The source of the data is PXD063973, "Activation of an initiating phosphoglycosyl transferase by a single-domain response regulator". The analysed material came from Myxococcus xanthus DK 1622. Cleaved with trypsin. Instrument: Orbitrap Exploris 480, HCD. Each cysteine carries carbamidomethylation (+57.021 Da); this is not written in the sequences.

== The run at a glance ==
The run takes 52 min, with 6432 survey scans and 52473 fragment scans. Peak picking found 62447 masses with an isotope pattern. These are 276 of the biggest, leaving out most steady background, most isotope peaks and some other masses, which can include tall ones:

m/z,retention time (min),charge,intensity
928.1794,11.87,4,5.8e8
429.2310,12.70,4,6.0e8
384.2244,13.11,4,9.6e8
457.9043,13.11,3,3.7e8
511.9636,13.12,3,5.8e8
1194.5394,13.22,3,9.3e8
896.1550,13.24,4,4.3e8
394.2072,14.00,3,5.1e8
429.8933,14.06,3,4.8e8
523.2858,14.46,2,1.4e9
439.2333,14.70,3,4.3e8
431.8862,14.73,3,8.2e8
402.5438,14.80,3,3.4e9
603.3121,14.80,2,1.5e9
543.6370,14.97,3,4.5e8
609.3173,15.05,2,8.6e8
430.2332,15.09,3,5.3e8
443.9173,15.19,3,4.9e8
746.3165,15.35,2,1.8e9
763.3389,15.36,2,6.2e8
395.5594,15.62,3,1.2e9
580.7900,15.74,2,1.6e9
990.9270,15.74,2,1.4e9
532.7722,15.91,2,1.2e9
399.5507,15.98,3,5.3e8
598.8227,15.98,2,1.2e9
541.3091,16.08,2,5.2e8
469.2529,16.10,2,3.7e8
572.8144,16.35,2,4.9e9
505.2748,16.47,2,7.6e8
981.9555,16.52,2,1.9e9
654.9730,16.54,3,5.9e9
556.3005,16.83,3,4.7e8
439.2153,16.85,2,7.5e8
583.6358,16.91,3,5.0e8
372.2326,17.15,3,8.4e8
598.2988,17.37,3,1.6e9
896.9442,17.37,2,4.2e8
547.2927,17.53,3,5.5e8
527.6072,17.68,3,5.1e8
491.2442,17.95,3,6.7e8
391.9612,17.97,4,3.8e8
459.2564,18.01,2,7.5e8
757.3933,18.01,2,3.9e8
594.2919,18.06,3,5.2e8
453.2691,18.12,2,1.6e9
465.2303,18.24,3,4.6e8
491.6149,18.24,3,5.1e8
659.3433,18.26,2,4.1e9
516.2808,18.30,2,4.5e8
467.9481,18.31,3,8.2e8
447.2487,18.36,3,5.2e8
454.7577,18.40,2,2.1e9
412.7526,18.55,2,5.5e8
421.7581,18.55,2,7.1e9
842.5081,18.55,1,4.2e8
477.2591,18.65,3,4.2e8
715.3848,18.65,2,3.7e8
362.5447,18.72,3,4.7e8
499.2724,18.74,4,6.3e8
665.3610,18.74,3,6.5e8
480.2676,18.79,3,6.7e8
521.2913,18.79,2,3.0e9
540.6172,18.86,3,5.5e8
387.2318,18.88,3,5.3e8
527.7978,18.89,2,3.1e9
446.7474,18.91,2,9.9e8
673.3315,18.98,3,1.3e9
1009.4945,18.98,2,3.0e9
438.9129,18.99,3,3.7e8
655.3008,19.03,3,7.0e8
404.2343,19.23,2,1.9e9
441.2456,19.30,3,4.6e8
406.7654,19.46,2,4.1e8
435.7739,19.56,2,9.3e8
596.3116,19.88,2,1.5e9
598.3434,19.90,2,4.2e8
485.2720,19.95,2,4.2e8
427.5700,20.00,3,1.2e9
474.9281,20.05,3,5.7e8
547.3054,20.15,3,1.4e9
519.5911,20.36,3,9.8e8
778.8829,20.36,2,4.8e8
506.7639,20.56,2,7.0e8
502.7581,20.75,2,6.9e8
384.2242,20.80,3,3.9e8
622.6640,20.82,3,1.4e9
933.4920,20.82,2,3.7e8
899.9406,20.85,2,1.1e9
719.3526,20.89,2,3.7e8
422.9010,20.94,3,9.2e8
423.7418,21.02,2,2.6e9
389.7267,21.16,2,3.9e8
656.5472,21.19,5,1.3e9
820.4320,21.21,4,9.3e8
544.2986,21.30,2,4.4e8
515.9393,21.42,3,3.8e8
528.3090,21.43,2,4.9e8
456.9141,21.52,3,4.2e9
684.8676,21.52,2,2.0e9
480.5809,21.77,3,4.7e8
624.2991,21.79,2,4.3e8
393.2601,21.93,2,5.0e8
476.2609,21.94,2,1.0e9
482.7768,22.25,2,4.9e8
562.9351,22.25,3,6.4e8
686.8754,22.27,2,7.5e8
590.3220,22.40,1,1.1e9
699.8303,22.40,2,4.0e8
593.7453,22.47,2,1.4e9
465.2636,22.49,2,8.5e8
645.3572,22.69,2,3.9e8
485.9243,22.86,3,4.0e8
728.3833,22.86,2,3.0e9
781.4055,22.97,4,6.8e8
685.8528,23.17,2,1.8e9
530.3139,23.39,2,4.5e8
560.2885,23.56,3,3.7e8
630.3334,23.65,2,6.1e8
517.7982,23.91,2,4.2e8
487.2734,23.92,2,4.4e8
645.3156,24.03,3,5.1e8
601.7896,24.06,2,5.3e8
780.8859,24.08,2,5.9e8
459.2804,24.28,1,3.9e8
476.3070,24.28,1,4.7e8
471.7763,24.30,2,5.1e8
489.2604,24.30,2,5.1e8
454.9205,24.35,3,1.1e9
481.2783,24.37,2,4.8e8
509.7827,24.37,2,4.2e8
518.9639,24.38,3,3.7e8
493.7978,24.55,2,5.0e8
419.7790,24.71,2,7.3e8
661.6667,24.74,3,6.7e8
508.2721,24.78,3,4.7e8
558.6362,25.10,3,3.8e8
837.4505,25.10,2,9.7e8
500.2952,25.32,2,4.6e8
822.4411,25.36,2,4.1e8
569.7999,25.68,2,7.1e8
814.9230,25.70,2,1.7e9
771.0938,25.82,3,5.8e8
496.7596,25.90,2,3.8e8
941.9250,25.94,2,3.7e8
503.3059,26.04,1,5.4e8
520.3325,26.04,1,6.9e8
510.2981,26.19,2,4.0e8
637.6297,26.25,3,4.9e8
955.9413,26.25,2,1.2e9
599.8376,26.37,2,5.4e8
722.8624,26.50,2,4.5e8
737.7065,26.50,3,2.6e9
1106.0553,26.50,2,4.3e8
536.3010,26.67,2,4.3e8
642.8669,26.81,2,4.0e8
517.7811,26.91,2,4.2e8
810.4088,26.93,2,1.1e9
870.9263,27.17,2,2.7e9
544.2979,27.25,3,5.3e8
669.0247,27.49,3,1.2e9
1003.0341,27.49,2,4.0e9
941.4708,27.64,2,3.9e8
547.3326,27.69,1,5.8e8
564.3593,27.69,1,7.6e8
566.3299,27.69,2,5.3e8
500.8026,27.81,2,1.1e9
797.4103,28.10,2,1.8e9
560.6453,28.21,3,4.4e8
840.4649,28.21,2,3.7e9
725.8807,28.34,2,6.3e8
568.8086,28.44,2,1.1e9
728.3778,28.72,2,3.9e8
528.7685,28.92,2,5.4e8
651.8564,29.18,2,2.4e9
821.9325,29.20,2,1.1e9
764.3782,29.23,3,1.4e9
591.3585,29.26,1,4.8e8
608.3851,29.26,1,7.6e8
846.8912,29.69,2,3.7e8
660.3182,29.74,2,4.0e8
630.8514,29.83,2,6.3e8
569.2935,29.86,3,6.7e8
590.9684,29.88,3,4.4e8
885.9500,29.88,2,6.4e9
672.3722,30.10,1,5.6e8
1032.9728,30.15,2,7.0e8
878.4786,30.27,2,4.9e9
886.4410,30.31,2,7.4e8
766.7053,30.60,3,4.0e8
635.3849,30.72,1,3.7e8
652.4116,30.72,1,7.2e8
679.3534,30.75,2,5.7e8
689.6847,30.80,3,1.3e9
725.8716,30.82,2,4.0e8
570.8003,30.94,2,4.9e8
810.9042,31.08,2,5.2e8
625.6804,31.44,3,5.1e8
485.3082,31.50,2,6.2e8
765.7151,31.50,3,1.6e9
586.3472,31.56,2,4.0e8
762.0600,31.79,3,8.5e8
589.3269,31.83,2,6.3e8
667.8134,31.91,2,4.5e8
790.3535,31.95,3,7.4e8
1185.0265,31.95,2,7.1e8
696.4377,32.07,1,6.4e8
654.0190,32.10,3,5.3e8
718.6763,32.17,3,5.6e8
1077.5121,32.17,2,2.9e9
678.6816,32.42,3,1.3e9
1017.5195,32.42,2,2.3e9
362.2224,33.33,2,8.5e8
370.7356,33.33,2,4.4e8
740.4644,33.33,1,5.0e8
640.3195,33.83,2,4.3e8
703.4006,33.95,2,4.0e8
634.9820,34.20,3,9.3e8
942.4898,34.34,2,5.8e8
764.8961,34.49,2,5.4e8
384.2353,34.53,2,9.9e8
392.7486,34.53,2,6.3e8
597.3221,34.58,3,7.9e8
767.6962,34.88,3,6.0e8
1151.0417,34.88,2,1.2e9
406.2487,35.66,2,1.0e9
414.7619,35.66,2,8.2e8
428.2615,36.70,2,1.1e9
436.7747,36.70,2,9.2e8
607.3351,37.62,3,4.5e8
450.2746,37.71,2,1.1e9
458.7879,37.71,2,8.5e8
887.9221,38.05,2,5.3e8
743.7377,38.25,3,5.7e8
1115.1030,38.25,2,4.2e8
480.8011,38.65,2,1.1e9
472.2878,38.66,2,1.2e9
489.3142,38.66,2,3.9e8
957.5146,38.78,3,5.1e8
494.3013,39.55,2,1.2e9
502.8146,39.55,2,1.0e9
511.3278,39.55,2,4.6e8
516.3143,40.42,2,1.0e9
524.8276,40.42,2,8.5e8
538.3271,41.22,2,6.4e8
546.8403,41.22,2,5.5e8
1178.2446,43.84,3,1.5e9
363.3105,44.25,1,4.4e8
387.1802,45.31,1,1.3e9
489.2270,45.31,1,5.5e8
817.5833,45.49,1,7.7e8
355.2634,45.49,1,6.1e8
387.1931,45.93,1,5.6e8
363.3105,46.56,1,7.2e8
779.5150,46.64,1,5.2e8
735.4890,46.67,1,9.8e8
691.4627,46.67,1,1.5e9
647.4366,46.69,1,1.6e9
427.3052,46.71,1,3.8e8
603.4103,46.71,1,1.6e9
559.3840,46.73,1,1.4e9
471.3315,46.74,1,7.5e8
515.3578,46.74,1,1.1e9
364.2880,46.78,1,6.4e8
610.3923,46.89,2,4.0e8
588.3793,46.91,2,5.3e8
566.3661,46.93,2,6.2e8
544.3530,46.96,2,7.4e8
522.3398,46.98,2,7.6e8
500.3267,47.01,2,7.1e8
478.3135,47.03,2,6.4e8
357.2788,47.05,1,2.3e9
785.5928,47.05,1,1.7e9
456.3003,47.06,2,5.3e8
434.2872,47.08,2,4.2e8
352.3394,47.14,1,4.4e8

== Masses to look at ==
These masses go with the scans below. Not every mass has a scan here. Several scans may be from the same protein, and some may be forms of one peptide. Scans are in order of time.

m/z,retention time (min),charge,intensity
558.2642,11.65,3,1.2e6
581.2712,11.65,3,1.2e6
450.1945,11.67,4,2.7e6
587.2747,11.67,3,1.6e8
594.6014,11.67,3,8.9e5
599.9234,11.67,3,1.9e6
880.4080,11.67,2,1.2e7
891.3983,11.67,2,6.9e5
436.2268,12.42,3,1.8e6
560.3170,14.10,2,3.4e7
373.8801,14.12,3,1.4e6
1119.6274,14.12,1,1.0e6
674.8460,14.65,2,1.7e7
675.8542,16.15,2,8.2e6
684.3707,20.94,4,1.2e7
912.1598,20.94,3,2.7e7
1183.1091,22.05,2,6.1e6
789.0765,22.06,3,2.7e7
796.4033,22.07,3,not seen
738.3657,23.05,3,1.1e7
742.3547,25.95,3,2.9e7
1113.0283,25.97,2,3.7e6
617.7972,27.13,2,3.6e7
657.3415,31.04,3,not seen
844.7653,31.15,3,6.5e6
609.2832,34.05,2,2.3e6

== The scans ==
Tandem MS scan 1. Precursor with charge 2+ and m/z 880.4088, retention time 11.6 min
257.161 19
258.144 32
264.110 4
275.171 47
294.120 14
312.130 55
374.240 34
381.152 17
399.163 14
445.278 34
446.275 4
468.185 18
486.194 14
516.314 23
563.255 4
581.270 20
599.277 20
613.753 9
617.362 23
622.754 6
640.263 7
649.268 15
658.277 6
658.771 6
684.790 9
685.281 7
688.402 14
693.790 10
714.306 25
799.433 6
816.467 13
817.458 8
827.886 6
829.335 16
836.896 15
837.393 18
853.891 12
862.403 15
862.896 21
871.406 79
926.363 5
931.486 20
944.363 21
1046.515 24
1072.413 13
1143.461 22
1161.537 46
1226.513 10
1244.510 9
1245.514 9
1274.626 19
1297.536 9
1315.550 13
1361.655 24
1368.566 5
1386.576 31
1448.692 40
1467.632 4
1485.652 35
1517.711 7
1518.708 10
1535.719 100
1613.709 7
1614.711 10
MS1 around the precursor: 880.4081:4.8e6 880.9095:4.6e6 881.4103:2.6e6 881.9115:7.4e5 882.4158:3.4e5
Suggested sequence: SHSSSLDDDQATAAVQK
Confidence: almost certain, 99%
Protein: Translation initiation factor IF-2 (infB, Q1DAM6)
Peak identities: 275.17 = y2, 374.24 = y3, 445.28 = y4, 516.31 = y5, 617.36 = y6, 688.40 = y7, 816.47 = y8, 931.49 = y9, 1046.52 = y10, 1161.54 = y11, 581.27 = y11^2, 1274.63 = y12, 1361.66 = y13, 1448.69 = y14, 1535.72 = y15, 836.90 = y16^2, 312.13 = b3, 399.16 = b4, 486.19 = b5, 599.28 = b6, 714.31 = b7, 829.34 = b8, 944.36 = b9, 1072.41 = b10, 1143.46 = b11, 1244.51 = b12, 622.75 = b12^2, 1315.55 = b13, 658.28 = b13^2, 1386.58 = b14, 693.79 = b14^2, 1485.65 = b15, 1613.71 = b16, 257.16 = y2-H2O, 258.14 = y2-NH3, 799.43 = y8-NH3, 1517.71 = y15-H2O, 1518.71 = y15-NH3, 827.89 = y16-H2O^2, 294.12 = b3-H2O, 381.15 = b4-H2O, 468.19 = b5-H2O, 926.36 = b9-H2O, 613.75 = b12-H2O^2, 1297.54 = b13-H2O, 649.27 = b13-H2O^2, 1368.57 = b14-H2O, 684.79 = b14-H2O^2, 685.28 = b14-NH3^2, 1467.63 = b15-H2O, 871.41 = precursor-H2O^2, 837.39 = y16^2+i, 1245.51 = b12+i, 1614.71 = b16+i

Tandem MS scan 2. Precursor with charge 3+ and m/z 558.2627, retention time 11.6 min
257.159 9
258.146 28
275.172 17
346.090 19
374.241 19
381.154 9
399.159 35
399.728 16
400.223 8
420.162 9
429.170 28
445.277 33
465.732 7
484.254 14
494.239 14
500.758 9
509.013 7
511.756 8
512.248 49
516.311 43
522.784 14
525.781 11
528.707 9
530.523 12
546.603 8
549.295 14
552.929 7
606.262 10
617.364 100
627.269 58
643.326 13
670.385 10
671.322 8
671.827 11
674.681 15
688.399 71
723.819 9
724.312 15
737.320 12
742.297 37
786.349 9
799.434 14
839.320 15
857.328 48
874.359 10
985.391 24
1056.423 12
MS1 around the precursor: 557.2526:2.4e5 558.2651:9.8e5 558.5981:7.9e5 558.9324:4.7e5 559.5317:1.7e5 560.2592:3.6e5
Relative to scan 1, this peptide measures about 87.04 Da lighter. The two peak together, so the shorter may have broken off the longer in the ion source. The peaks in common include scan 1's y2, y3, y4, y5, y6 and y7. Shifted by that mass: that scan's b5 to 399.16 (b4 here), b6 to 512.25 (b5 here), b7 to 627.27 (b6 here), b8 to 742.30 (b7 here), b9 to 857.33 (b8 here).
Suggested sequence: HSSSLDDDQATAAVQK
Confidence: almost certain, 99%
Protein: Translation initiation factor IF-2 (infB, Q1DAM6)
Peak identities: 275.17 = y2, 374.24 = y3, 445.28 = y4, 516.31 = y5, 617.36 = y6, 688.40 = y7, 399.16 = b4, 512.25 = b5, 627.27 = b6, 742.30 = b7, 857.33 = b8, 429.17 = b8^2, 985.39 = b9, 1056.42 = b10, 528.71 = b10^2, 257.16 = y2-H2O, 258.15 = y2-NH3, 670.39 = y7-H2O, 799.43 = y8-NH3, 399.73 = y8-H2O^2, 400.22 = y8-NH3^2, 381.15 = b4-H2O, 494.24 = b5-H2O, 839.32 = b8-H2O, 420.16 = b8-H2O^2, 484.25 = a5, 346.09 = int DDD

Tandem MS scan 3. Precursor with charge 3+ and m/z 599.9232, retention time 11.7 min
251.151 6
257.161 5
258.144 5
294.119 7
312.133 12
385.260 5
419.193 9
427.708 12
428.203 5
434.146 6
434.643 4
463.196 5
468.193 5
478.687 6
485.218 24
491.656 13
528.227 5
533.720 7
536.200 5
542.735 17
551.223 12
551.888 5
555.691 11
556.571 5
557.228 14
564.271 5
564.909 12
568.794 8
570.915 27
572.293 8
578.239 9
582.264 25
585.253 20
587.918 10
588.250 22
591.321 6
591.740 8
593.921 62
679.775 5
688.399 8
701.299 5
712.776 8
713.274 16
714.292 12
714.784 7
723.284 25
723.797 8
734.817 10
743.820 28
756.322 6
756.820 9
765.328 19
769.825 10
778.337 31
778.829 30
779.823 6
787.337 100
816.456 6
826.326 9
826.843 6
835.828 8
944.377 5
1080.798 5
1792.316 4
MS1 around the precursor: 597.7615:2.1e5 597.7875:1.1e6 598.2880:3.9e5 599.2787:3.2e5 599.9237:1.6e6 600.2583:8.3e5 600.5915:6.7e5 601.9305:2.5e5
Compared with scan 1, the neutral mass is about 37.94 Da heavier. The peaks in common include scan 1's b3, b7, y7 and y8. Moved by the same mass, divided by the ion's charge: that scan's b14^2 to 712.78.
Suggested sequence: SHSSSLDDDQATAAVQK + a calcium ion in place of two protons (+37.947 Da) (site open)
Confidence: highly likely, 90%
Protein: Translation initiation factor IF-2 (infB, Q1DAM6)
Peak identities: 688.40 = y7, 816.46 = y8, 542.74 = y10^2, 743.82 = y14^2, 787.34 = y15^2, 570.92 = y16^3, 312.13 = b3, 714.29 = b7, 434.15 = b8^2, 491.66 = b9^2, 555.69 = b10^2, 712.78 = b14^2, 826.33 = b16^2, 257.16 = y2-H2O, 258.14 = y2-NH3, 533.72 = y10-H2O^2, 591.74 = y11-NH3^2, 734.82 = y14-H2O^2, 778.34 = y15-H2O^2, 778.83 = y15-NH3^2, 294.12 = b3-H2O, 468.19 = b5-H2O, 593.92 = precursor-H2O^3

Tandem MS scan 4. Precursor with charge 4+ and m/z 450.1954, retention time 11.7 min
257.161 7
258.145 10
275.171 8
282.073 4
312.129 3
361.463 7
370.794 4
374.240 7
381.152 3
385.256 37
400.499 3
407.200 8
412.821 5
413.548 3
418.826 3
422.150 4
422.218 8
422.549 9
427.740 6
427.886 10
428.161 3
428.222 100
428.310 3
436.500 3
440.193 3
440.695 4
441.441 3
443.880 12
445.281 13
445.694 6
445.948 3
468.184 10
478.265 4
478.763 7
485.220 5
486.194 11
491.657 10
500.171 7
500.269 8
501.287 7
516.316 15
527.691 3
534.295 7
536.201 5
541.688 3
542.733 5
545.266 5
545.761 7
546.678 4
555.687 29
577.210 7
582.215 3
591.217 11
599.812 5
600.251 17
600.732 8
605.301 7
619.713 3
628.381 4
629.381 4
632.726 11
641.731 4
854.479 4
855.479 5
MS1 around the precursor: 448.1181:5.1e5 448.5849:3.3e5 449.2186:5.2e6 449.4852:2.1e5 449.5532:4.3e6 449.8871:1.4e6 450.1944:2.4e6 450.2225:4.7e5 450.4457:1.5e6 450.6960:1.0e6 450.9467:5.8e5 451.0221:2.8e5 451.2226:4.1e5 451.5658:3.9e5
Against scan 1, the neutral mass is about 37.95 Da heavier. Recurring here: that scan's b3, b5, y2, y3, y4 and y5. Shifted by that mass, divided by the ion's charge: scan 1's b12^2 to 641.73, y11^2 to 600.25.
Suggested sequence: SHSSSLDDDQATAAVQK, carrying a potassium ion in place of a proton (+37.956 Da) at an undetermined site
Confidence: highly likely, 90%
Protein: Translation initiation factor IF-2 (infB, Q1DAM6)
Peak identities: 275.17 = y2, 374.24 = y3, 445.28 = y4, 516.32 = y5, 485.22 = y9^2, 542.73 = y10^2, 600.25 = y11^2, 312.13 = b3, 486.19 = b5, 491.66 = b9^2, 555.69 = b10^2, 591.22 = b11^2, 641.73 = b12^2, 257.16 = y2-H2O, 258.15 = y2-NH3, 381.15 = b4-H2O, 468.18 = b5-H2O, 546.68 = b10-H2O^2, 582.22 = b11-H2O^2, 632.73 = b12-H2O^2, 445.69 = precursor-H2O^4, 445.95 = precursor-NH3^4

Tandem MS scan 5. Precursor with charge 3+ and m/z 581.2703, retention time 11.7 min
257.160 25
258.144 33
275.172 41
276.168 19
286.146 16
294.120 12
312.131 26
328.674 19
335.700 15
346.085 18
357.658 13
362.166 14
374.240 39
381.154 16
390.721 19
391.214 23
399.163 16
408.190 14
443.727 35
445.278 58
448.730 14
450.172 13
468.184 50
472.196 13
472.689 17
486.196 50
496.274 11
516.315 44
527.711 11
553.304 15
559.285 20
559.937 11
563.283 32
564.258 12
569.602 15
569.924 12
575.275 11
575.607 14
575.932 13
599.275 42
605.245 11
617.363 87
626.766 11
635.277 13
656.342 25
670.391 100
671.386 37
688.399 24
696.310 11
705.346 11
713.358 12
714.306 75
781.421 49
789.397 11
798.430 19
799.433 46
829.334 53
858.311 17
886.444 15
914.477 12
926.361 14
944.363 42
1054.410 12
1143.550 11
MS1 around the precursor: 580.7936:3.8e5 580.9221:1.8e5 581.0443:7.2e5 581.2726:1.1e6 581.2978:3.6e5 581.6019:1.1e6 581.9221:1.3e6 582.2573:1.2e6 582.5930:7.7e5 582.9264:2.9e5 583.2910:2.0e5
Suggested sequence: no peptide assigned

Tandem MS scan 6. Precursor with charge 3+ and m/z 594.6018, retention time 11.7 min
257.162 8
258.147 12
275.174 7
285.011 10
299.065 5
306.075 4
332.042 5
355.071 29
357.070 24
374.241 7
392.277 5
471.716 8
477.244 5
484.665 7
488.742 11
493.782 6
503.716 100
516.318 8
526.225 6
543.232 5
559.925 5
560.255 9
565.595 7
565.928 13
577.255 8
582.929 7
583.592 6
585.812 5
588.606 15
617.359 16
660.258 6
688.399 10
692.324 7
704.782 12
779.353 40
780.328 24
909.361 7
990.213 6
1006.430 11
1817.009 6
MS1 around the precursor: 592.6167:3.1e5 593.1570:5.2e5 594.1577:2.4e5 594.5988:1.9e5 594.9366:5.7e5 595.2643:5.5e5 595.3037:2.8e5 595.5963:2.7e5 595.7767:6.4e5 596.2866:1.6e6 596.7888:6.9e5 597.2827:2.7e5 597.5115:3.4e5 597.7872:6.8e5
Relative to scan 1, this peptide measures about 21.98 Da heavier. Shared peaks include scan 1's y2, y3, y5, y6 and y7. Moved by the same mass, divided by the ion's charge: that scan's b14^2 to 704.78.
Suggested sequence: SHSSSLDDDQATAAVQK and a sodium ion in place of a proton (+21.982 Da), position not fixed by the fragments
Confidence: highly likely, 90%
Protein: Translation initiation factor IF-2 (infB, Q1DAM6)
Peak identities: 275.17 = y2, 374.24 = y3, 516.32 = y5, 617.36 = y6, 688.40 = y7, 477.24 = y9^2, 692.32 = y13^2, 779.35 = y15^2, 565.60 = y16^3, 704.78 = b14^2, 257.16 = y2-H2O, 258.15 = y2-NH3, 660.26 = b13-H2O^2, 588.61 = precursor-H2O^3, 565.93 = y16^3+i

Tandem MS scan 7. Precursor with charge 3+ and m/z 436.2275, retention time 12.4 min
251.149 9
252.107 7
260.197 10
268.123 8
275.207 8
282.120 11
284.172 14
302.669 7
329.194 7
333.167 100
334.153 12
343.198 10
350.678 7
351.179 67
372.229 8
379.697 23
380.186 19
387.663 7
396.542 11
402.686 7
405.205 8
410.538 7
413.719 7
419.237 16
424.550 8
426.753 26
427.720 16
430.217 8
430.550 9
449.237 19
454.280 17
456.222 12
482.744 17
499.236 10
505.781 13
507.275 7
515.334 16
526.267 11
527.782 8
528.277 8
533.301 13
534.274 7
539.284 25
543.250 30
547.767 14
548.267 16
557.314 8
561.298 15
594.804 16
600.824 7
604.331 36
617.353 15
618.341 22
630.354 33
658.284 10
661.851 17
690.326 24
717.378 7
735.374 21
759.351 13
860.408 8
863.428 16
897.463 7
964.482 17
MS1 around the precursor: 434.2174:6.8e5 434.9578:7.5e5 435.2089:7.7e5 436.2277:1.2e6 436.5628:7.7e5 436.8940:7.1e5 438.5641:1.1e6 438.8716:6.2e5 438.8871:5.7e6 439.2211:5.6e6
Suggested sequence: TQITQMAEEKK
Confidence: almost certain, 99%
Protein: Translation initiation factor IF-2 (infB, Q1DAM6)
Peak identities: 275.21 = y2, 533.30 = y4, 604.33 = y5, 302.67 = y5^2, 735.37 = y6, 863.43 = y7, 964.48 = y8, 482.74 = y8^2, 539.28 = y9^2, 343.20 = b3, 594.80 = y10-NH3^2, 430.22 = precursor-H2O^3, 430.55 = precursor-NH3^3

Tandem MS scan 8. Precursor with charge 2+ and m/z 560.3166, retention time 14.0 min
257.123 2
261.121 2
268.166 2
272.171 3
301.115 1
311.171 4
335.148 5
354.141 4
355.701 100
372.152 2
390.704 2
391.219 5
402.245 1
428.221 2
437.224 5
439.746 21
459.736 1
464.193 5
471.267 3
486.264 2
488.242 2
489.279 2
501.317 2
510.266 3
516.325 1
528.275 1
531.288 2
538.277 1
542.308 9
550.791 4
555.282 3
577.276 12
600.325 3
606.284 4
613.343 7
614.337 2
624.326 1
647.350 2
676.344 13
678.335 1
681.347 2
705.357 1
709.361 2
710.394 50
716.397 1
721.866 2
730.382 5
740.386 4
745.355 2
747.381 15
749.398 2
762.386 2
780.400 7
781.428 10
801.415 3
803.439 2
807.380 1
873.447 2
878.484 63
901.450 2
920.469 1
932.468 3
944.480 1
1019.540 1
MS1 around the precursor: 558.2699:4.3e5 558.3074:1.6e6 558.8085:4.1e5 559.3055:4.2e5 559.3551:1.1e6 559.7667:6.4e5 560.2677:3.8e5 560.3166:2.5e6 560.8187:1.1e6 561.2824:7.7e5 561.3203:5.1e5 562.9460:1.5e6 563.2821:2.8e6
Suggested sequence: AAVPAPAAAQPR
Confidence: almost certain, 99%
Protein: Translation initiation factor IF-2 (infB, Q1DAM6)
Peak identities: 272.17 = y2, 471.27 = y4, 542.31 = y5, 613.34 = y6, 710.39 = y7, 355.70 = y7^2, 781.43 = y8, 391.22 = y8^2, 878.48 = y9, 439.75 = y9^2, 489.28 = y10^2, 268.17 = int AVP, 311.17 = int APAA

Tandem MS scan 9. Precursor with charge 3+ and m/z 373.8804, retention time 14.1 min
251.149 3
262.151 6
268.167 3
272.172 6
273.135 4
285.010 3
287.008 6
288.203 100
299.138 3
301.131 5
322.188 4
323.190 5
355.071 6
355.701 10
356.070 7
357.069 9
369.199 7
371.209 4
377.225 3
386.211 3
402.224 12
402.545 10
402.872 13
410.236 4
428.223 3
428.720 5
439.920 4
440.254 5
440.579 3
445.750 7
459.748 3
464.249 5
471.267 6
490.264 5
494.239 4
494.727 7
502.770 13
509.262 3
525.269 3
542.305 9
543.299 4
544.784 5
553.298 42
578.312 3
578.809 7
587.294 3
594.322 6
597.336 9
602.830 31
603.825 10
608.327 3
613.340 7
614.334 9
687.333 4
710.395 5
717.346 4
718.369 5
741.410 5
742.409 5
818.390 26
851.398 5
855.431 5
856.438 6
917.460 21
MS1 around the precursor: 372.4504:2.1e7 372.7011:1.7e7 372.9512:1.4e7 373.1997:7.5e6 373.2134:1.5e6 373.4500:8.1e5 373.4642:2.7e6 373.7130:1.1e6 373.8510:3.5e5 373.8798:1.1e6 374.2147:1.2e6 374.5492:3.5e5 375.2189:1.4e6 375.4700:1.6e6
The same neutral mass as scan 8, at another charge and at about the same time. The peaks in common include that scan's y2, y4, y5, y6, y7 and y7^2.
Suggested sequence: AAVPAPAAAQPR
Confidence: more likely than not, 75%
Protein: Translation initiation factor IF-2 (infB, Q1DAM6), if the peptide is right
Peak identities: 272.17 = y2, 471.27 = y4, 542.31 = y5, 613.34 = y6, 710.40 = y7, 355.70 = y7^2, 410.24 = b5

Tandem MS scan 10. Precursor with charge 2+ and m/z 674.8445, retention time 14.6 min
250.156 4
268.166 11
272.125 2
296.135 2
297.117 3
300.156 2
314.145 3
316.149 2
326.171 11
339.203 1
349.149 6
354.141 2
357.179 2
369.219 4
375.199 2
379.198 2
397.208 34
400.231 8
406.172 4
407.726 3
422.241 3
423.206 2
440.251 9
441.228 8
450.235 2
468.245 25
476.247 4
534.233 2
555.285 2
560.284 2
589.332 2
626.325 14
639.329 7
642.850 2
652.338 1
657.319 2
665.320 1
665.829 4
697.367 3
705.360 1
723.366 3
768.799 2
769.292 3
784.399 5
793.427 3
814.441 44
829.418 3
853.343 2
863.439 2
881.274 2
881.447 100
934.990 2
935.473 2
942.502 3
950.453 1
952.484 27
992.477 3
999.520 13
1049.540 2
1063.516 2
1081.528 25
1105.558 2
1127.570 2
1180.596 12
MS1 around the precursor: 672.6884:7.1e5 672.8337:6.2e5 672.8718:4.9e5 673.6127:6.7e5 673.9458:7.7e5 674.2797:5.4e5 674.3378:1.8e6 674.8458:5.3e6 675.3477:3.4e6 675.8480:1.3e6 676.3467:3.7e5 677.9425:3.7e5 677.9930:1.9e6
Suggested sequence: APVEAPSAPEPQR
Confidence: almost certain, 99%
Protein: Translation initiation factor IF-2 (infB, Q1DAM6)
Peak identities: 400.23 = y3, 626.33 = y5, 697.37 = y6, 784.40 = y7, 881.45 = y8, 441.23 = y8^2, 952.48 = y9, 1081.53 = y10, 1180.60 = y11, 639.33 = y12^2, 268.17 = b3, 397.21 = b4, 468.25 = b5, 723.37 = b8, 863.44 = y8-H2O, 1063.52 = y10-H2O, 250.16 = b3-H2O, 379.20 = b4-H2O, 450.24 = b5-H2O, 705.36 = b8-H2O, 440.25 = a5, 300.16 = int VEA, 326.17 = int PVE

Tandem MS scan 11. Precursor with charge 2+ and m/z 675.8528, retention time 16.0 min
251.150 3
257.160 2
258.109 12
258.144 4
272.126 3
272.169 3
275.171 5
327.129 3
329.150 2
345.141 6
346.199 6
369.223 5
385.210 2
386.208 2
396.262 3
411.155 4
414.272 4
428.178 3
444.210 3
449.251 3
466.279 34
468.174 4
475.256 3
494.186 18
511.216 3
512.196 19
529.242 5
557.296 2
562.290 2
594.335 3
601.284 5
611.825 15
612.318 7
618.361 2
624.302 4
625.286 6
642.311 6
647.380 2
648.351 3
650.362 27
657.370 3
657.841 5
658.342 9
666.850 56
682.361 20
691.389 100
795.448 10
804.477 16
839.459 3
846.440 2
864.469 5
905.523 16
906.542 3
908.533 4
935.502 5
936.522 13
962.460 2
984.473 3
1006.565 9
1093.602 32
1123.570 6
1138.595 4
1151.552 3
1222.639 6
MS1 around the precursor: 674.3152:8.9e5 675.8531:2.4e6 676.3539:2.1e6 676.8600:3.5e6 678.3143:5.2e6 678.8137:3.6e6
Suggested sequence: QESTTLPQPPPR
Confidence: almost certain, 99%
Protein: Translation initiation factor IF-2 (infB, Q1DAM6)
Peak identities: 272.17 = y2, 369.22 = y3, 466.28 = y4, 594.34 = y5, 691.39 = y6, 346.20 = y6^2, 804.48 = y7, 905.52 = y8, 1006.57 = y9, 1093.60 = y10, 1222.64 = y11, 611.83 = y11^2, 258.11 = b2, 345.14 = b3, 449.25 = y4-NH3, 327.13 = b3-H2O, 428.18 = b4-H2O, 642.31 = b6-H2O, 666.85 = precursor-H2O^2

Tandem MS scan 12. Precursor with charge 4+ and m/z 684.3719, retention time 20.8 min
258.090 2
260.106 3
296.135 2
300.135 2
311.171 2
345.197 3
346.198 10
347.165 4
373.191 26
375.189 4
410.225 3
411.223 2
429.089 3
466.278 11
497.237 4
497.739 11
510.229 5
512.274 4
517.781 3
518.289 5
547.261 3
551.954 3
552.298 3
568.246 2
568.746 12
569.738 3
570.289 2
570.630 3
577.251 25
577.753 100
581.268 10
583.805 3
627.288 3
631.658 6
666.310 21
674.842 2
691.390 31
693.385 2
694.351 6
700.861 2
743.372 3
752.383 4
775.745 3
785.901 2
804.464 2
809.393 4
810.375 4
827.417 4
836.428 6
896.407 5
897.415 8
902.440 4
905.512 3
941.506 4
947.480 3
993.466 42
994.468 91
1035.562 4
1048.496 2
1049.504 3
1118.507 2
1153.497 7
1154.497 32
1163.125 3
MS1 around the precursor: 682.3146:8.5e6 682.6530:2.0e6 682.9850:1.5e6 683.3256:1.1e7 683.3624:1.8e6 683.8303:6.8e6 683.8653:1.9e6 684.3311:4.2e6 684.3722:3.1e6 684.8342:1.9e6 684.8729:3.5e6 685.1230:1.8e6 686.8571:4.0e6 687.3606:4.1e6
Compared with scan 11, this peptide measures about 1383.77 Da heavier. The peaks in common include scan 11's y4, y6, y6^2, y7 and y8.
Suggested sequence: AAVPAPAAAQPRPSVQESTTLPQPPPR
Confidence: about even, 60%
Protein: Translation initiation factor IF-2 (infB, Q1DAM6), if the peptide is right
Peak identities: 466.28 = y4, 691.39 = y6, 346.20 = y6^2, 804.46 = y7, 905.51 = y8, 1163.13 = y22^2, 775.75 = y22^3
Likely also present: LVCPSDIAYGDR (2+, m/z 683.33): 347.17 = y3, 373.19 = b3, 510.23 = y4, 581.27 = y5, 694.35 = y6, 896.41 = y8, 993.47 = y9, 1153.50 = y10

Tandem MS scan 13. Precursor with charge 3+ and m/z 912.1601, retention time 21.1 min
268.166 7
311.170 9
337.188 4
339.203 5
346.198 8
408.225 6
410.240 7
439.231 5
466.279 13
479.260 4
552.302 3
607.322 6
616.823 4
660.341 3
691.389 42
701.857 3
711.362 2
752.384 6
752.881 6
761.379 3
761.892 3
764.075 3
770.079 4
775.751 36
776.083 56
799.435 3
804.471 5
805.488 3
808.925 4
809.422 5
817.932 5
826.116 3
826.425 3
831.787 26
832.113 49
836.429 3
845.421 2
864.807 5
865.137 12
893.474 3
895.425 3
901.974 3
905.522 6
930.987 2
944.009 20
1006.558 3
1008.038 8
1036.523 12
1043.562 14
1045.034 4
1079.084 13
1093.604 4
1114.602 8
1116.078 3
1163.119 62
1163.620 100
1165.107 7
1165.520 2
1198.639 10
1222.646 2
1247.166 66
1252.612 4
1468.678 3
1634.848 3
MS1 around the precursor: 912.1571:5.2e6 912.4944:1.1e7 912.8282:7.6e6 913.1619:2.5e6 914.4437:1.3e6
Relative to scan 11, this peptide measures about 1383.77 Da heavier. The peaks in common include that scan's y4, y6, y6^2, y7, y8, y10 and y11.
Suggested sequence: AAVPAPAAAQPRPSVQESTTLPQPPPR
Confidence: almost certain, 99%
Protein: Translation initiation factor IF-2 (infB, Q1DAM6)
Peak identities: 466.28 = y4, 691.39 = y6, 346.20 = y6^2, 804.47 = y7, 905.52 = y8, 1093.60 = y10, 1222.65 = y11, 944.01 = y17^2, 1008.04 = y18^2, 1043.56 = y19^2, 1079.08 = y20^2, 1114.60 = y21^2, 1163.12 = y22^2, 1198.64 = y23^2, 1247.17 = y24^2, 864.81 = y25^3, 339.20 = b4, 410.24 = b5, 808.93 = y15-NH3^2, 268.17 = int AVP, 311.17 = int APAA, 337.19 = int PAPA, 408.23 = int PAPAA, 439.23 = int PAAAQ, 479.26 = int PAPAAA, 809.42 = y15-NH3^2+i, 865.14 = y25^3+i, 1163.62 = y22^2+i

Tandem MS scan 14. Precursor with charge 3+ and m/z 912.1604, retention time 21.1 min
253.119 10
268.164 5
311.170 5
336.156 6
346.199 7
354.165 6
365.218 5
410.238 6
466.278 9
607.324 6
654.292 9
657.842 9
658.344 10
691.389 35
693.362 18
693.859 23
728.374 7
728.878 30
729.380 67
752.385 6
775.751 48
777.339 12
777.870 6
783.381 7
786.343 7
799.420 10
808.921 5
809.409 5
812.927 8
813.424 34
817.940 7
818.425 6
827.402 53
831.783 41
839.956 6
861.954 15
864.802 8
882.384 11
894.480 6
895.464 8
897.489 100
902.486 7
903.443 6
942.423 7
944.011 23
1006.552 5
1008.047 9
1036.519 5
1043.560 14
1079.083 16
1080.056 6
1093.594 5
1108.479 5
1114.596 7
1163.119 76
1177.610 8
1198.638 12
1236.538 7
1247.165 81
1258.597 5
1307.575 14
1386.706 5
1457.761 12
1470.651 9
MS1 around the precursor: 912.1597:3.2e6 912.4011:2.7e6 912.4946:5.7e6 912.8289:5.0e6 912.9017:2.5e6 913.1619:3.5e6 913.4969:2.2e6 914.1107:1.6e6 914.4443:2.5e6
Same precursor as scan 13 and at about the same time. The peaks in common include scan 13's y18^2, y19^2, y20^2, y21^2, y22^2, y23^2, y24^2 and y25^3.
Suggested sequence: AAVPAPAAAQPRPSVQESTTLPQPPPR
Confidence: almost certain, 99%
Protein: Translation initiation factor IF-2 (infB, Q1DAM6)
Peak identities: 466.28 = y4, 691.39 = y6, 346.20 = y6^2, 1093.59 = y10, 944.01 = y17^2, 1008.05 = y18^2, 1043.56 = y19^2, 1079.08 = y20^2, 1114.60 = y21^2, 1163.12 = y22^2, 1198.64 = y23^2, 1247.17 = y24^2, 831.78 = y24^3, 864.80 = y25^3, 410.24 = b5, 808.92 = y15-NH3^2, 812.93 = b17-NH3^2, 268.16 = int AVP, 311.17 = int APAA, 365.22 = int VPAP

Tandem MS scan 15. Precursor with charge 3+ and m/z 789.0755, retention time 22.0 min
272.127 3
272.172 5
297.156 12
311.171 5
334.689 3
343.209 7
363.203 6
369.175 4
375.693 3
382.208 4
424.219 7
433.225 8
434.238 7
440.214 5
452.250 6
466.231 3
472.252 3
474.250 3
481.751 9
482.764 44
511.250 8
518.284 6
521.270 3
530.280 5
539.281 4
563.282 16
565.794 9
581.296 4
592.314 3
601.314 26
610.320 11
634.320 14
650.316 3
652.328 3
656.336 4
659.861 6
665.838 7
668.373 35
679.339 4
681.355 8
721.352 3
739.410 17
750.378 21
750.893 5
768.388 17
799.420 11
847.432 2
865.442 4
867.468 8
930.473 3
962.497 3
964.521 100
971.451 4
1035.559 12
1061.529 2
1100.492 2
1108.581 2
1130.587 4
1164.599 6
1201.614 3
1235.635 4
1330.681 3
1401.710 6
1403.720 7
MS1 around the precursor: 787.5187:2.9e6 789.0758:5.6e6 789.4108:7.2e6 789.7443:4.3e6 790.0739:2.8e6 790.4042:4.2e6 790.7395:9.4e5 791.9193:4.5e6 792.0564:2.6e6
Suggested sequence: APAAAEVASPPPAAEAPQAPVEAPR
Confidence: highly likely, 95%
Protein: Translation initiation factor IF-2 (infB, Q1DAM6)
Peak identities: 272.17 = y2, 343.21 = y3, 472.25 = y4, 668.37 = y6, 334.69 = y6^2, 739.41 = y7, 867.47 = y8, 434.24 = y8^2, 964.52 = y9, 482.76 = y9^2, 1035.56 = y10, 518.28 = y10^2, 1164.60 = y11, 1235.64 = y12, 1403.72 = y14, 750.89 = y15^2, 799.42 = y16^2, 311.17 = b4, 382.21 = b5, 511.25 = b6, 610.32 = b7, 681.36 = b8, 768.39 = b9, 865.44 = b10, 962.50 = b11, 1130.59 = b13, 1201.61 = b14, 1401.71 = b16, 474.25 = y9-NH3^2, 592.31 = b7-H2O, 750.38 = b9-H2O, 847.43 = b10-H2O, 272.13 = int AAE, 297.16 = int APQ, 363.20 = int PPPA, 369.18 = int PAAE, 440.21 = int PAAAE, 466.23 = int PPAAE, 539.28 = int PAAAEV, 563.28 = int PPPAAE

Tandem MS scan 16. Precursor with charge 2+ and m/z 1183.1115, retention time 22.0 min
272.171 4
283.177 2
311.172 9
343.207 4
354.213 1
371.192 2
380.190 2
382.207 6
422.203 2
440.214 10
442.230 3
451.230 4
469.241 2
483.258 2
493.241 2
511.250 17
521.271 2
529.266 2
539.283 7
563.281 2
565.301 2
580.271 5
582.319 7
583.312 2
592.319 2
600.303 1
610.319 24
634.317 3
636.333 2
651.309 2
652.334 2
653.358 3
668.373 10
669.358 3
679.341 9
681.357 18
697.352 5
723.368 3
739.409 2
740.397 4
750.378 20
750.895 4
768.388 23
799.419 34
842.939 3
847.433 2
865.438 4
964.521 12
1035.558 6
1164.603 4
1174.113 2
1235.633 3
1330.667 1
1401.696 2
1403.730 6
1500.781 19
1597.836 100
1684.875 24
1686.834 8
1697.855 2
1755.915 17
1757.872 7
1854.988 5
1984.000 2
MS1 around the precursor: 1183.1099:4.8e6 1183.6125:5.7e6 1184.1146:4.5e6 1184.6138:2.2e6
Same neutral mass as scan 15, at another charge and at about the same time. The peaks in common include scan 15's y7, y9, y10, y11, y12, y14, y15^2 and y16^2.
Suggested sequence: APAAAEVASPPPAAEAPQAPVEAPR
Confidence: almost certain, 99%
Protein: Translation initiation factor IF-2 (infB, Q1DAM6)
Peak identities: 272.17 = y2, 343.21 = y3, 668.37 = y6, 739.41 = y7, 964.52 = y9, 1035.56 = y10, 1164.60 = y11, 1235.63 = y12, 1403.73 = y14, 1500.78 = y15, 750.90 = y15^2, 1597.84 = y16, 799.42 = y16^2, 1684.88 = y17, 842.94 = y17^2, 1755.92 = y18, 1854.99 = y19, 1984.00 = y20, 311.17 = b4, 382.21 = b5, 511.25 = b6, 610.32 = b7, 681.36 = b8, 768.39 = b9, 865.44 = b10, 1330.67 = b15, 1401.70 = b16, 1697.86 = b19, 493.24 = b6-H2O, 750.38 = b9-H2O, 847.43 = b10-H2O, 283.18 = a4, 354.21 = a5, 483.26 = a6, 653.36 = a8, 740.40 = a9, 1174.11 = precursor-H2O^2, 371.19 = int AAEV, 440.21 = int PAAAE, 539.28 = int PAAAEV, 563.28 = int PPPAAE

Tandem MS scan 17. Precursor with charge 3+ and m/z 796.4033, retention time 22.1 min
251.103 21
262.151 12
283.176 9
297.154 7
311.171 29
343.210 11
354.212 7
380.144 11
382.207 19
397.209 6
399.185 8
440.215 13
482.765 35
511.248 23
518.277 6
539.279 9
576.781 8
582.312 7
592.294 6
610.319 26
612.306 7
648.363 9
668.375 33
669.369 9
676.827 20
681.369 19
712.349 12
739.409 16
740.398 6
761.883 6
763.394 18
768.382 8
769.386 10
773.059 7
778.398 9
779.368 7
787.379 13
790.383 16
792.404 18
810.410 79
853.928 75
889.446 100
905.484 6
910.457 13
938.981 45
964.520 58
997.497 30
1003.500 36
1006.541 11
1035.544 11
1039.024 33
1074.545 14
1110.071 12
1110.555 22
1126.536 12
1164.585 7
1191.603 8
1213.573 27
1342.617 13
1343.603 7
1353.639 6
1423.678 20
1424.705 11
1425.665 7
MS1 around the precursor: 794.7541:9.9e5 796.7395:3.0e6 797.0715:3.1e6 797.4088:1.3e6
Suggested sequence: unassigned

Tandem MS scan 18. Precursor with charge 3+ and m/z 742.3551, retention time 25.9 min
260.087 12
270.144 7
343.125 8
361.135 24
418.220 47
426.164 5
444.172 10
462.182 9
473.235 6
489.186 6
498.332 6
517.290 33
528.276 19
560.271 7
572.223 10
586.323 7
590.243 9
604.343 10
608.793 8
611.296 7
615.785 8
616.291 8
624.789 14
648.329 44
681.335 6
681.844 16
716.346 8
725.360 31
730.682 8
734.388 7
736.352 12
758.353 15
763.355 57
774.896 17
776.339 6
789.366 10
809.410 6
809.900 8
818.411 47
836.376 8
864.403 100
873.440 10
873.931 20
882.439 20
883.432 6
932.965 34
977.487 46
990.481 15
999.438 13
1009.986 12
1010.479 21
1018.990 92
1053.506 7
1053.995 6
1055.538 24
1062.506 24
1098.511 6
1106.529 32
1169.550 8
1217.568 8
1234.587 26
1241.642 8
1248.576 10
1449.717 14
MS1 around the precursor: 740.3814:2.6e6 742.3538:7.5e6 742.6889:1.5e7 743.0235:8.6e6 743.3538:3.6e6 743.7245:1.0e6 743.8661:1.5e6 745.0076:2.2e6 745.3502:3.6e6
Suggested sequence: TSGDTQSVSKQELTDMVWGR
Confidence: almost certain, 99%
Protein: Translation initiation factor IF-2 (infB, Q1DAM6)
Peak identities: 418.22 = y3, 517.29 = y4, 648.33 = y5, 763.36 = y6, 864.40 = y7, 977.49 = y8, 1106.53 = y9, 1234.59 = y10, 681.84 = y11^2, 1449.72 = y12, 725.36 = y12^2, 774.90 = y13^2, 818.41 = y14^2, 882.44 = y15^2, 932.97 = y16^2, 990.48 = y17^2, 1018.99 = y18^2, 1062.51 = y19^2, 361.14 = b4, 462.18 = b5, 590.24 = b6, 776.34 = b8, 560.27 = b11^2, 1248.58 = b12, 624.79 = b12^2, 681.34 = b13^2, 789.37 = b15^2, 1217.57 = y10-NH3, 608.79 = y10-H2O^2, 809.41 = y14-H2O^2, 809.90 = y14-NH3^2, 873.44 = y15-H2O^2, 873.93 = y15-NH3^2, 1009.99 = y18-H2O^2, 1010.48 = y18-NH3^2, 1053.51 = y19-H2O^2, 1054.00 = y19-NH3^2, 343.13 = b4-H2O, 444.17 = b5-H2O, 615.79 = b12-H2O^2, 736.35 = precursor-H2O^3, 260.09 = int SGD, 473.24 = int SKQE, 616.29 = b12-H2O^2+i

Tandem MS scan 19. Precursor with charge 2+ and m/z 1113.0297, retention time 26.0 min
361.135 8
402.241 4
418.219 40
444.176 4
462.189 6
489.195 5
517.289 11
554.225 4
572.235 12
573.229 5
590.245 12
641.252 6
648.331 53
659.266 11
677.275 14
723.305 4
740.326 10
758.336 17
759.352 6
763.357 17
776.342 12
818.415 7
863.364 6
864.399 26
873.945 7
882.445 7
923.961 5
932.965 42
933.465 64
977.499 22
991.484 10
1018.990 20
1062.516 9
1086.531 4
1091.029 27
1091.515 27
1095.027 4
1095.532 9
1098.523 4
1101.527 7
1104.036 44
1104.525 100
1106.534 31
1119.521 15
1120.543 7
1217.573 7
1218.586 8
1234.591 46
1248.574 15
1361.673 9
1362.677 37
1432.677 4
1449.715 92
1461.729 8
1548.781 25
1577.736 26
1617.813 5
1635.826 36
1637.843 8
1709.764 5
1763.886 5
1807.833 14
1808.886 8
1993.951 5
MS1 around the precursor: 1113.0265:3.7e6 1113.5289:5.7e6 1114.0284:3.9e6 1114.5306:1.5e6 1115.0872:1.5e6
Same neutral mass as scan 18, at another charge and at about the same time. The peaks in common include scan 18's y9, y10, y12, y14^2, y15^2, y16^2, y18^2 and y19^2.
Suggested sequence: TSGDTQSVSKQELTDMVWGR
Confidence: almost certain, 99%
Protein: Translation initiation factor IF-2 (infB, Q1DAM6)
Peak identities: 418.22 = y3, 517.29 = y4, 648.33 = y5, 763.36 = y6, 864.40 = y7, 977.50 = y8, 1106.53 = y9, 1234.59 = y10, 1362.68 = y11, 1449.72 = y12, 1548.78 = y13, 1635.83 = y14, 818.42 = y14^2, 1763.89 = y15, 882.45 = y15^2, 932.97 = y16^2, 1018.99 = y18^2, 1062.52 = y19^2, 361.14 = b4, 462.19 = b5, 590.25 = b6, 677.28 = b7, 776.34 = b8, 863.36 = b9, 991.48 = b10, 1119.52 = b11, 1248.57 = b12, 1361.67 = b13, 1577.74 = b15, 1807.83 = b17, 1993.95 = b18, 1217.57 = y10-NH3, 1432.68 = y12-NH3, 1617.81 = y14-H2O, 923.96 = y16-H2O^2, 444.18 = b5-H2O, 572.24 = b6-H2O, 659.27 = b7-H2O, 758.34 = b8-H2O, 1101.53 = b11-H2O, 1104.04 = precursor-H2O^2, 1104.53 = precursor-NH3^2, 933.47 = y16^2+i, 1218.59 = y10-NH3+i

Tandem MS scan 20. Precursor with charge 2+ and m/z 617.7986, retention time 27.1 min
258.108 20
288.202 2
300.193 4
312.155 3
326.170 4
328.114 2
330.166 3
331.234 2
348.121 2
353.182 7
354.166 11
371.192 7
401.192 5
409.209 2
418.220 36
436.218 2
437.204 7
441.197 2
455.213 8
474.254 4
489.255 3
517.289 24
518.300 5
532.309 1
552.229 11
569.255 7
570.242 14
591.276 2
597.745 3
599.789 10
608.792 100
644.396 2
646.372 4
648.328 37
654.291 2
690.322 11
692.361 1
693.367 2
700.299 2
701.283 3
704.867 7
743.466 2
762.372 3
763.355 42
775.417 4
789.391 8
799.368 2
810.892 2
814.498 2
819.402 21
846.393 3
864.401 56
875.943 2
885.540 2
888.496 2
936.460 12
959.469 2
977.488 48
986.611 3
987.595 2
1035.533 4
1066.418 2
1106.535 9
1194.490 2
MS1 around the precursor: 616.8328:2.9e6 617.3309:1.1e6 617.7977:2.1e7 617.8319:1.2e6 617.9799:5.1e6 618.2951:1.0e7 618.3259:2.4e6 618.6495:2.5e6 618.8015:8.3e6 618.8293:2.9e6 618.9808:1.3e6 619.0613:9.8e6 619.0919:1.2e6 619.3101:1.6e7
Against scan 18, this peptide measures about 990.46 Da lighter. Shared peaks include that scan's y3, y4, y5, y6, y7, y8 and y9. Moved by the same mass: that scan's b12 to 258.11 (b2 here).
Suggested sequence: QELTDMVWGR
Confidence: almost certain, 99%
Protein: Translation initiation factor IF-2 (infB, Q1DAM6)
Peak identities: 418.22 = y3, 517.29 = y4, 648.33 = y5, 763.36 = y6, 864.40 = y7, 977.49 = y8, 1106.54 = y9, 258.11 = b2, 371.19 = b3, 401.19 = y3-NH3, 846.39 = y7-H2O, 959.47 = y8-H2O, 353.18 = b3-H2O, 354.17 = b3-NH3, 455.21 = b4-NH3, 569.26 = b5-H2O, 570.24 = b5-NH3, 700.30 = b6-H2O, 701.28 = b6-NH3, 799.37 = b7-H2O, 608.79 = precursor-H2O^2, 312.16 = int LTD-H2O, 330.17 = int LTD, 348.12 = int TDM
Likely also present: SLVFVSEPMAR (2+, m/z 618.33): 300.19 = b3, 690.32 = y6, 789.39 = y7, 936.46 = y8, 1035.53 = y9

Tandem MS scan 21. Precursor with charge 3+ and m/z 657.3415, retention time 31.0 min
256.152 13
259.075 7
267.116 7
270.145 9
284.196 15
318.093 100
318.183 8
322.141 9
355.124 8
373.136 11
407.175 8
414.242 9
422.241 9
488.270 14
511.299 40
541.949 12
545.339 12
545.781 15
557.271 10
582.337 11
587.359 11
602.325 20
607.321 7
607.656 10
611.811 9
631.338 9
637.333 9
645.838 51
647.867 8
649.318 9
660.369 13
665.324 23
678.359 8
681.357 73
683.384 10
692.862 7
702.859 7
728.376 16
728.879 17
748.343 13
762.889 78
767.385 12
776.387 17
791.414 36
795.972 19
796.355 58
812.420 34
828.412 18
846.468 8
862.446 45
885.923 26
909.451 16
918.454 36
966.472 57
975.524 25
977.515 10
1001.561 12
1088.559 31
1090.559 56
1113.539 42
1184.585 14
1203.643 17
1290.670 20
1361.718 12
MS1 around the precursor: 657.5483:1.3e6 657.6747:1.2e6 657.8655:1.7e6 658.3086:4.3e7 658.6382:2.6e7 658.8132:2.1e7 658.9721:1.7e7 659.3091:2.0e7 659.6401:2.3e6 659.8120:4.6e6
Suggested sequence: SHGIELDNKEVVTELSSL
Confidence: about even, 45%
Protein: Translation initiation factor IF-2 (infB, Q1DAM6), if the peptide is right
Peak identities: 637.33 = b6, 611.81 = b11^2, 776.39 = b14^2, 631.34 = y6-H2O, 702.86 = b13-H2O^2, 767.39 = b14-H2O^2

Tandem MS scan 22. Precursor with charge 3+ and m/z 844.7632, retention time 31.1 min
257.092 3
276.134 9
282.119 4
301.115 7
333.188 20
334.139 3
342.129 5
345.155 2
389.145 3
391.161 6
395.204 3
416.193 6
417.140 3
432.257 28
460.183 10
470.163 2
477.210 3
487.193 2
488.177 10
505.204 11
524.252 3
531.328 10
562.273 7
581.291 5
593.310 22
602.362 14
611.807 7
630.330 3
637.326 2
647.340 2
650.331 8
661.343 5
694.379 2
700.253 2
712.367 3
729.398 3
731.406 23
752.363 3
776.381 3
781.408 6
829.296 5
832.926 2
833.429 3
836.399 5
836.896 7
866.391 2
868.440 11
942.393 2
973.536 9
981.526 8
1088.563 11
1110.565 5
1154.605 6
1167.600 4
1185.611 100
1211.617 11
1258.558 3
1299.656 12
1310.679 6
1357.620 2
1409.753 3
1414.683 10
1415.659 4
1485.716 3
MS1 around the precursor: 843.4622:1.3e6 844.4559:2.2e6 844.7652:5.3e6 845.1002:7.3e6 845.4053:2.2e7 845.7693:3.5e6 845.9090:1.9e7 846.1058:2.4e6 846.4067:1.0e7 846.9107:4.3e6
Suggested sequence: SHGIELDNKEVVTELSSLGYDVK
Confidence: almost certain, 99%
Protein: Translation initiation factor IF-2 (infB, Q1DAM6)
Peak identities: 581.29 = y5, 694.38 = y6, 781.41 = y7, 868.44 = y8, 981.53 = y9, 1110.57 = y10, 1211.62 = y11, 1310.68 = y12, 1409.75 = y13, 1154.61 = y21^2, 282.12 = b3, 395.20 = b4, 524.25 = b5, 637.33 = b6, 752.36 = b7, 866.39 = b8, 562.27 = b10^2, 611.81 = b11^2, 661.34 = b12^2, 776.38 = b14^2, 832.93 = b15^2, 647.34 = y12-NH3^2, 833.43 = b15^2+i
Likely also present: GFADNPDELEAVVTGR (2+, m/z 845.40): 276.13 = b3, 333.19 = y3, 391.16 = b4, 432.26 = y4, 505.20 = b5, 531.33 = y5, 602.36 = y6, 731.41 = y7, 973.54 = y9, 1088.56 = y10, 1185.61 = y11, 1258.56 = b12, 1299.66 = y12, 1357.62 = b13, 1414.68 = y13, 1485.72 = y14

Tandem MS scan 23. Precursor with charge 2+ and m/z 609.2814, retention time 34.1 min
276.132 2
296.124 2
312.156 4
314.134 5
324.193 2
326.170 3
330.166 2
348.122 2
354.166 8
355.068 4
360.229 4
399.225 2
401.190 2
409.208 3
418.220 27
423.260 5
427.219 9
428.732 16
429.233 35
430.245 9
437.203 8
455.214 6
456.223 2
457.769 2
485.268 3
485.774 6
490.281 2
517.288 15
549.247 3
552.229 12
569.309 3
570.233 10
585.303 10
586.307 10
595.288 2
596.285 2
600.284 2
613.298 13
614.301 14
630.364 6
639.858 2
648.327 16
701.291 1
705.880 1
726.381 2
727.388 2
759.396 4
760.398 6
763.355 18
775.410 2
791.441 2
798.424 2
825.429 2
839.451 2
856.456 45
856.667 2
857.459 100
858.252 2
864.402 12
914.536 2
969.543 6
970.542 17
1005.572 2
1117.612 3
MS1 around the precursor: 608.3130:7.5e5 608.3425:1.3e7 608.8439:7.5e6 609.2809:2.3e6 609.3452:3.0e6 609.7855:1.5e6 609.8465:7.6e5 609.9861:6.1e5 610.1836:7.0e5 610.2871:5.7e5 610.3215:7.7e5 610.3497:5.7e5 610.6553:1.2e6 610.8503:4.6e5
Compared with scan 20, the neutral mass is about 17.03 Da lighter. Recurring here: that scan's y3, y4, y5, y6 and y7. Shifted by that mass: scan 20's b3 to 354.17.
Suggested sequence: (pyro)-QELTDMVWGR
Confidence: highly likely, 90%
Protein: Translation initiation factor IF-2 (infB, Q1DAM6)
Peak identities: 418.22 = y3, 517.29 = y4, 648.33 = y5, 763.36 = y6, 864.40 = y7, 354.17 = b3, 455.21 = b4, 401.19 = y3-NH3, 437.20 = b4-H2O, 552.23 = b5-H2O, 326.17 = a3, 427.22 = a4, 600.28 = precursor-H2O^2, 312.16 = int LTD-H2O, 330.17 = int LTD, 348.12 = int TDM
Likely also present: VFIPESLWPK (2+, m/z 608.34): 360.23 = b3, 430.25 = y3, 630.36 = y5, 856.46 = y7, 969.54 = y8

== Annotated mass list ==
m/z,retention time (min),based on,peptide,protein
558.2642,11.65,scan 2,HSSSLDDDQATAAVQK,infB
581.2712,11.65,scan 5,unknown,-
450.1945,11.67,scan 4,"SHSSSLDDDQATAAVQK, carrying a potassium ion in place of a proton (+37.956 Da) at an undetermined site",infB
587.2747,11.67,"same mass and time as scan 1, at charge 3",SHSSSLDDDQATAAVQK,infB
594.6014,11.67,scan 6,SHSSSLDDDQATAAVQK with a sodium ion in place of a proton (+21.982 Da); the site is not settled,infB
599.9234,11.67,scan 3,SHSSSLDDDQATAAVQK + a calcium ion in place of two protons (+37.947 Da) (site open),infB
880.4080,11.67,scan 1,SHSSSLDDDQATAAVQK,infB
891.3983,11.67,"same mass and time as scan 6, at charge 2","SHSSSLDDDQATAAVQK plus a sodium ion in place of a proton (+21.982 Da), site not determined",infB
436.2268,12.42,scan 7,TQITQMAEEKK,infB
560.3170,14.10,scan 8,AAVPAPAAAQPR,infB
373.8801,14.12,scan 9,AAVPAPAAAQPR (uncertain),"infB, if the peptide is right"
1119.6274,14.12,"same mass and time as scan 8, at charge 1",AAVPAPAAAQPR,infB
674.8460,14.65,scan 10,APVEAPSAPEPQR,infB
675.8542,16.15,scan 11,QESTTLPQPPPR,infB
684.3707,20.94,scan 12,AAVPAPAAAQPRPSVQESTTLPQPPPR (uncertain),"infB, if the peptide is right"
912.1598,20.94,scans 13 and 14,AAVPAPAAAQPRPSVQESTTLPQPPPR,infB
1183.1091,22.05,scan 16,APAAAEVASPPPAAEAPQAPVEAPR,infB
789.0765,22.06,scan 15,APAAAEVASPPPAAEAPQAPVEAPR,infB
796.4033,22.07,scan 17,unknown,-
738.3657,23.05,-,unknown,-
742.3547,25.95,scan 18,TSGDTQSVSKQELTDMVWGR,infB
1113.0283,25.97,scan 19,TSGDTQSVSKQELTDMVWGR,infB
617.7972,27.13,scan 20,QELTDMVWGR,infB
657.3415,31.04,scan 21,SHGIELDNKEVVTELSSL (only a guess),"infB, if the peptide is right"
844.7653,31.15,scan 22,SHGIELDNKEVVTELSSLGYDVK,infB
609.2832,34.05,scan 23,(pyro)-QELTDMVWGR,infB

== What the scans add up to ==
- Scans 1, 2, 3, 4, 6, 7, 8, 10, 11, 13, 14, 15, 16, 18, 19, 20, 22 and 23: 11 peptides of Translation initiation factor IF-2 (infB, Q1DAM6). These scans cover residues 15-54, 129-141, 172-223, 442-461 and 480-490 of its 1072 residues. Scans 9, 12 and 21 may belong here too.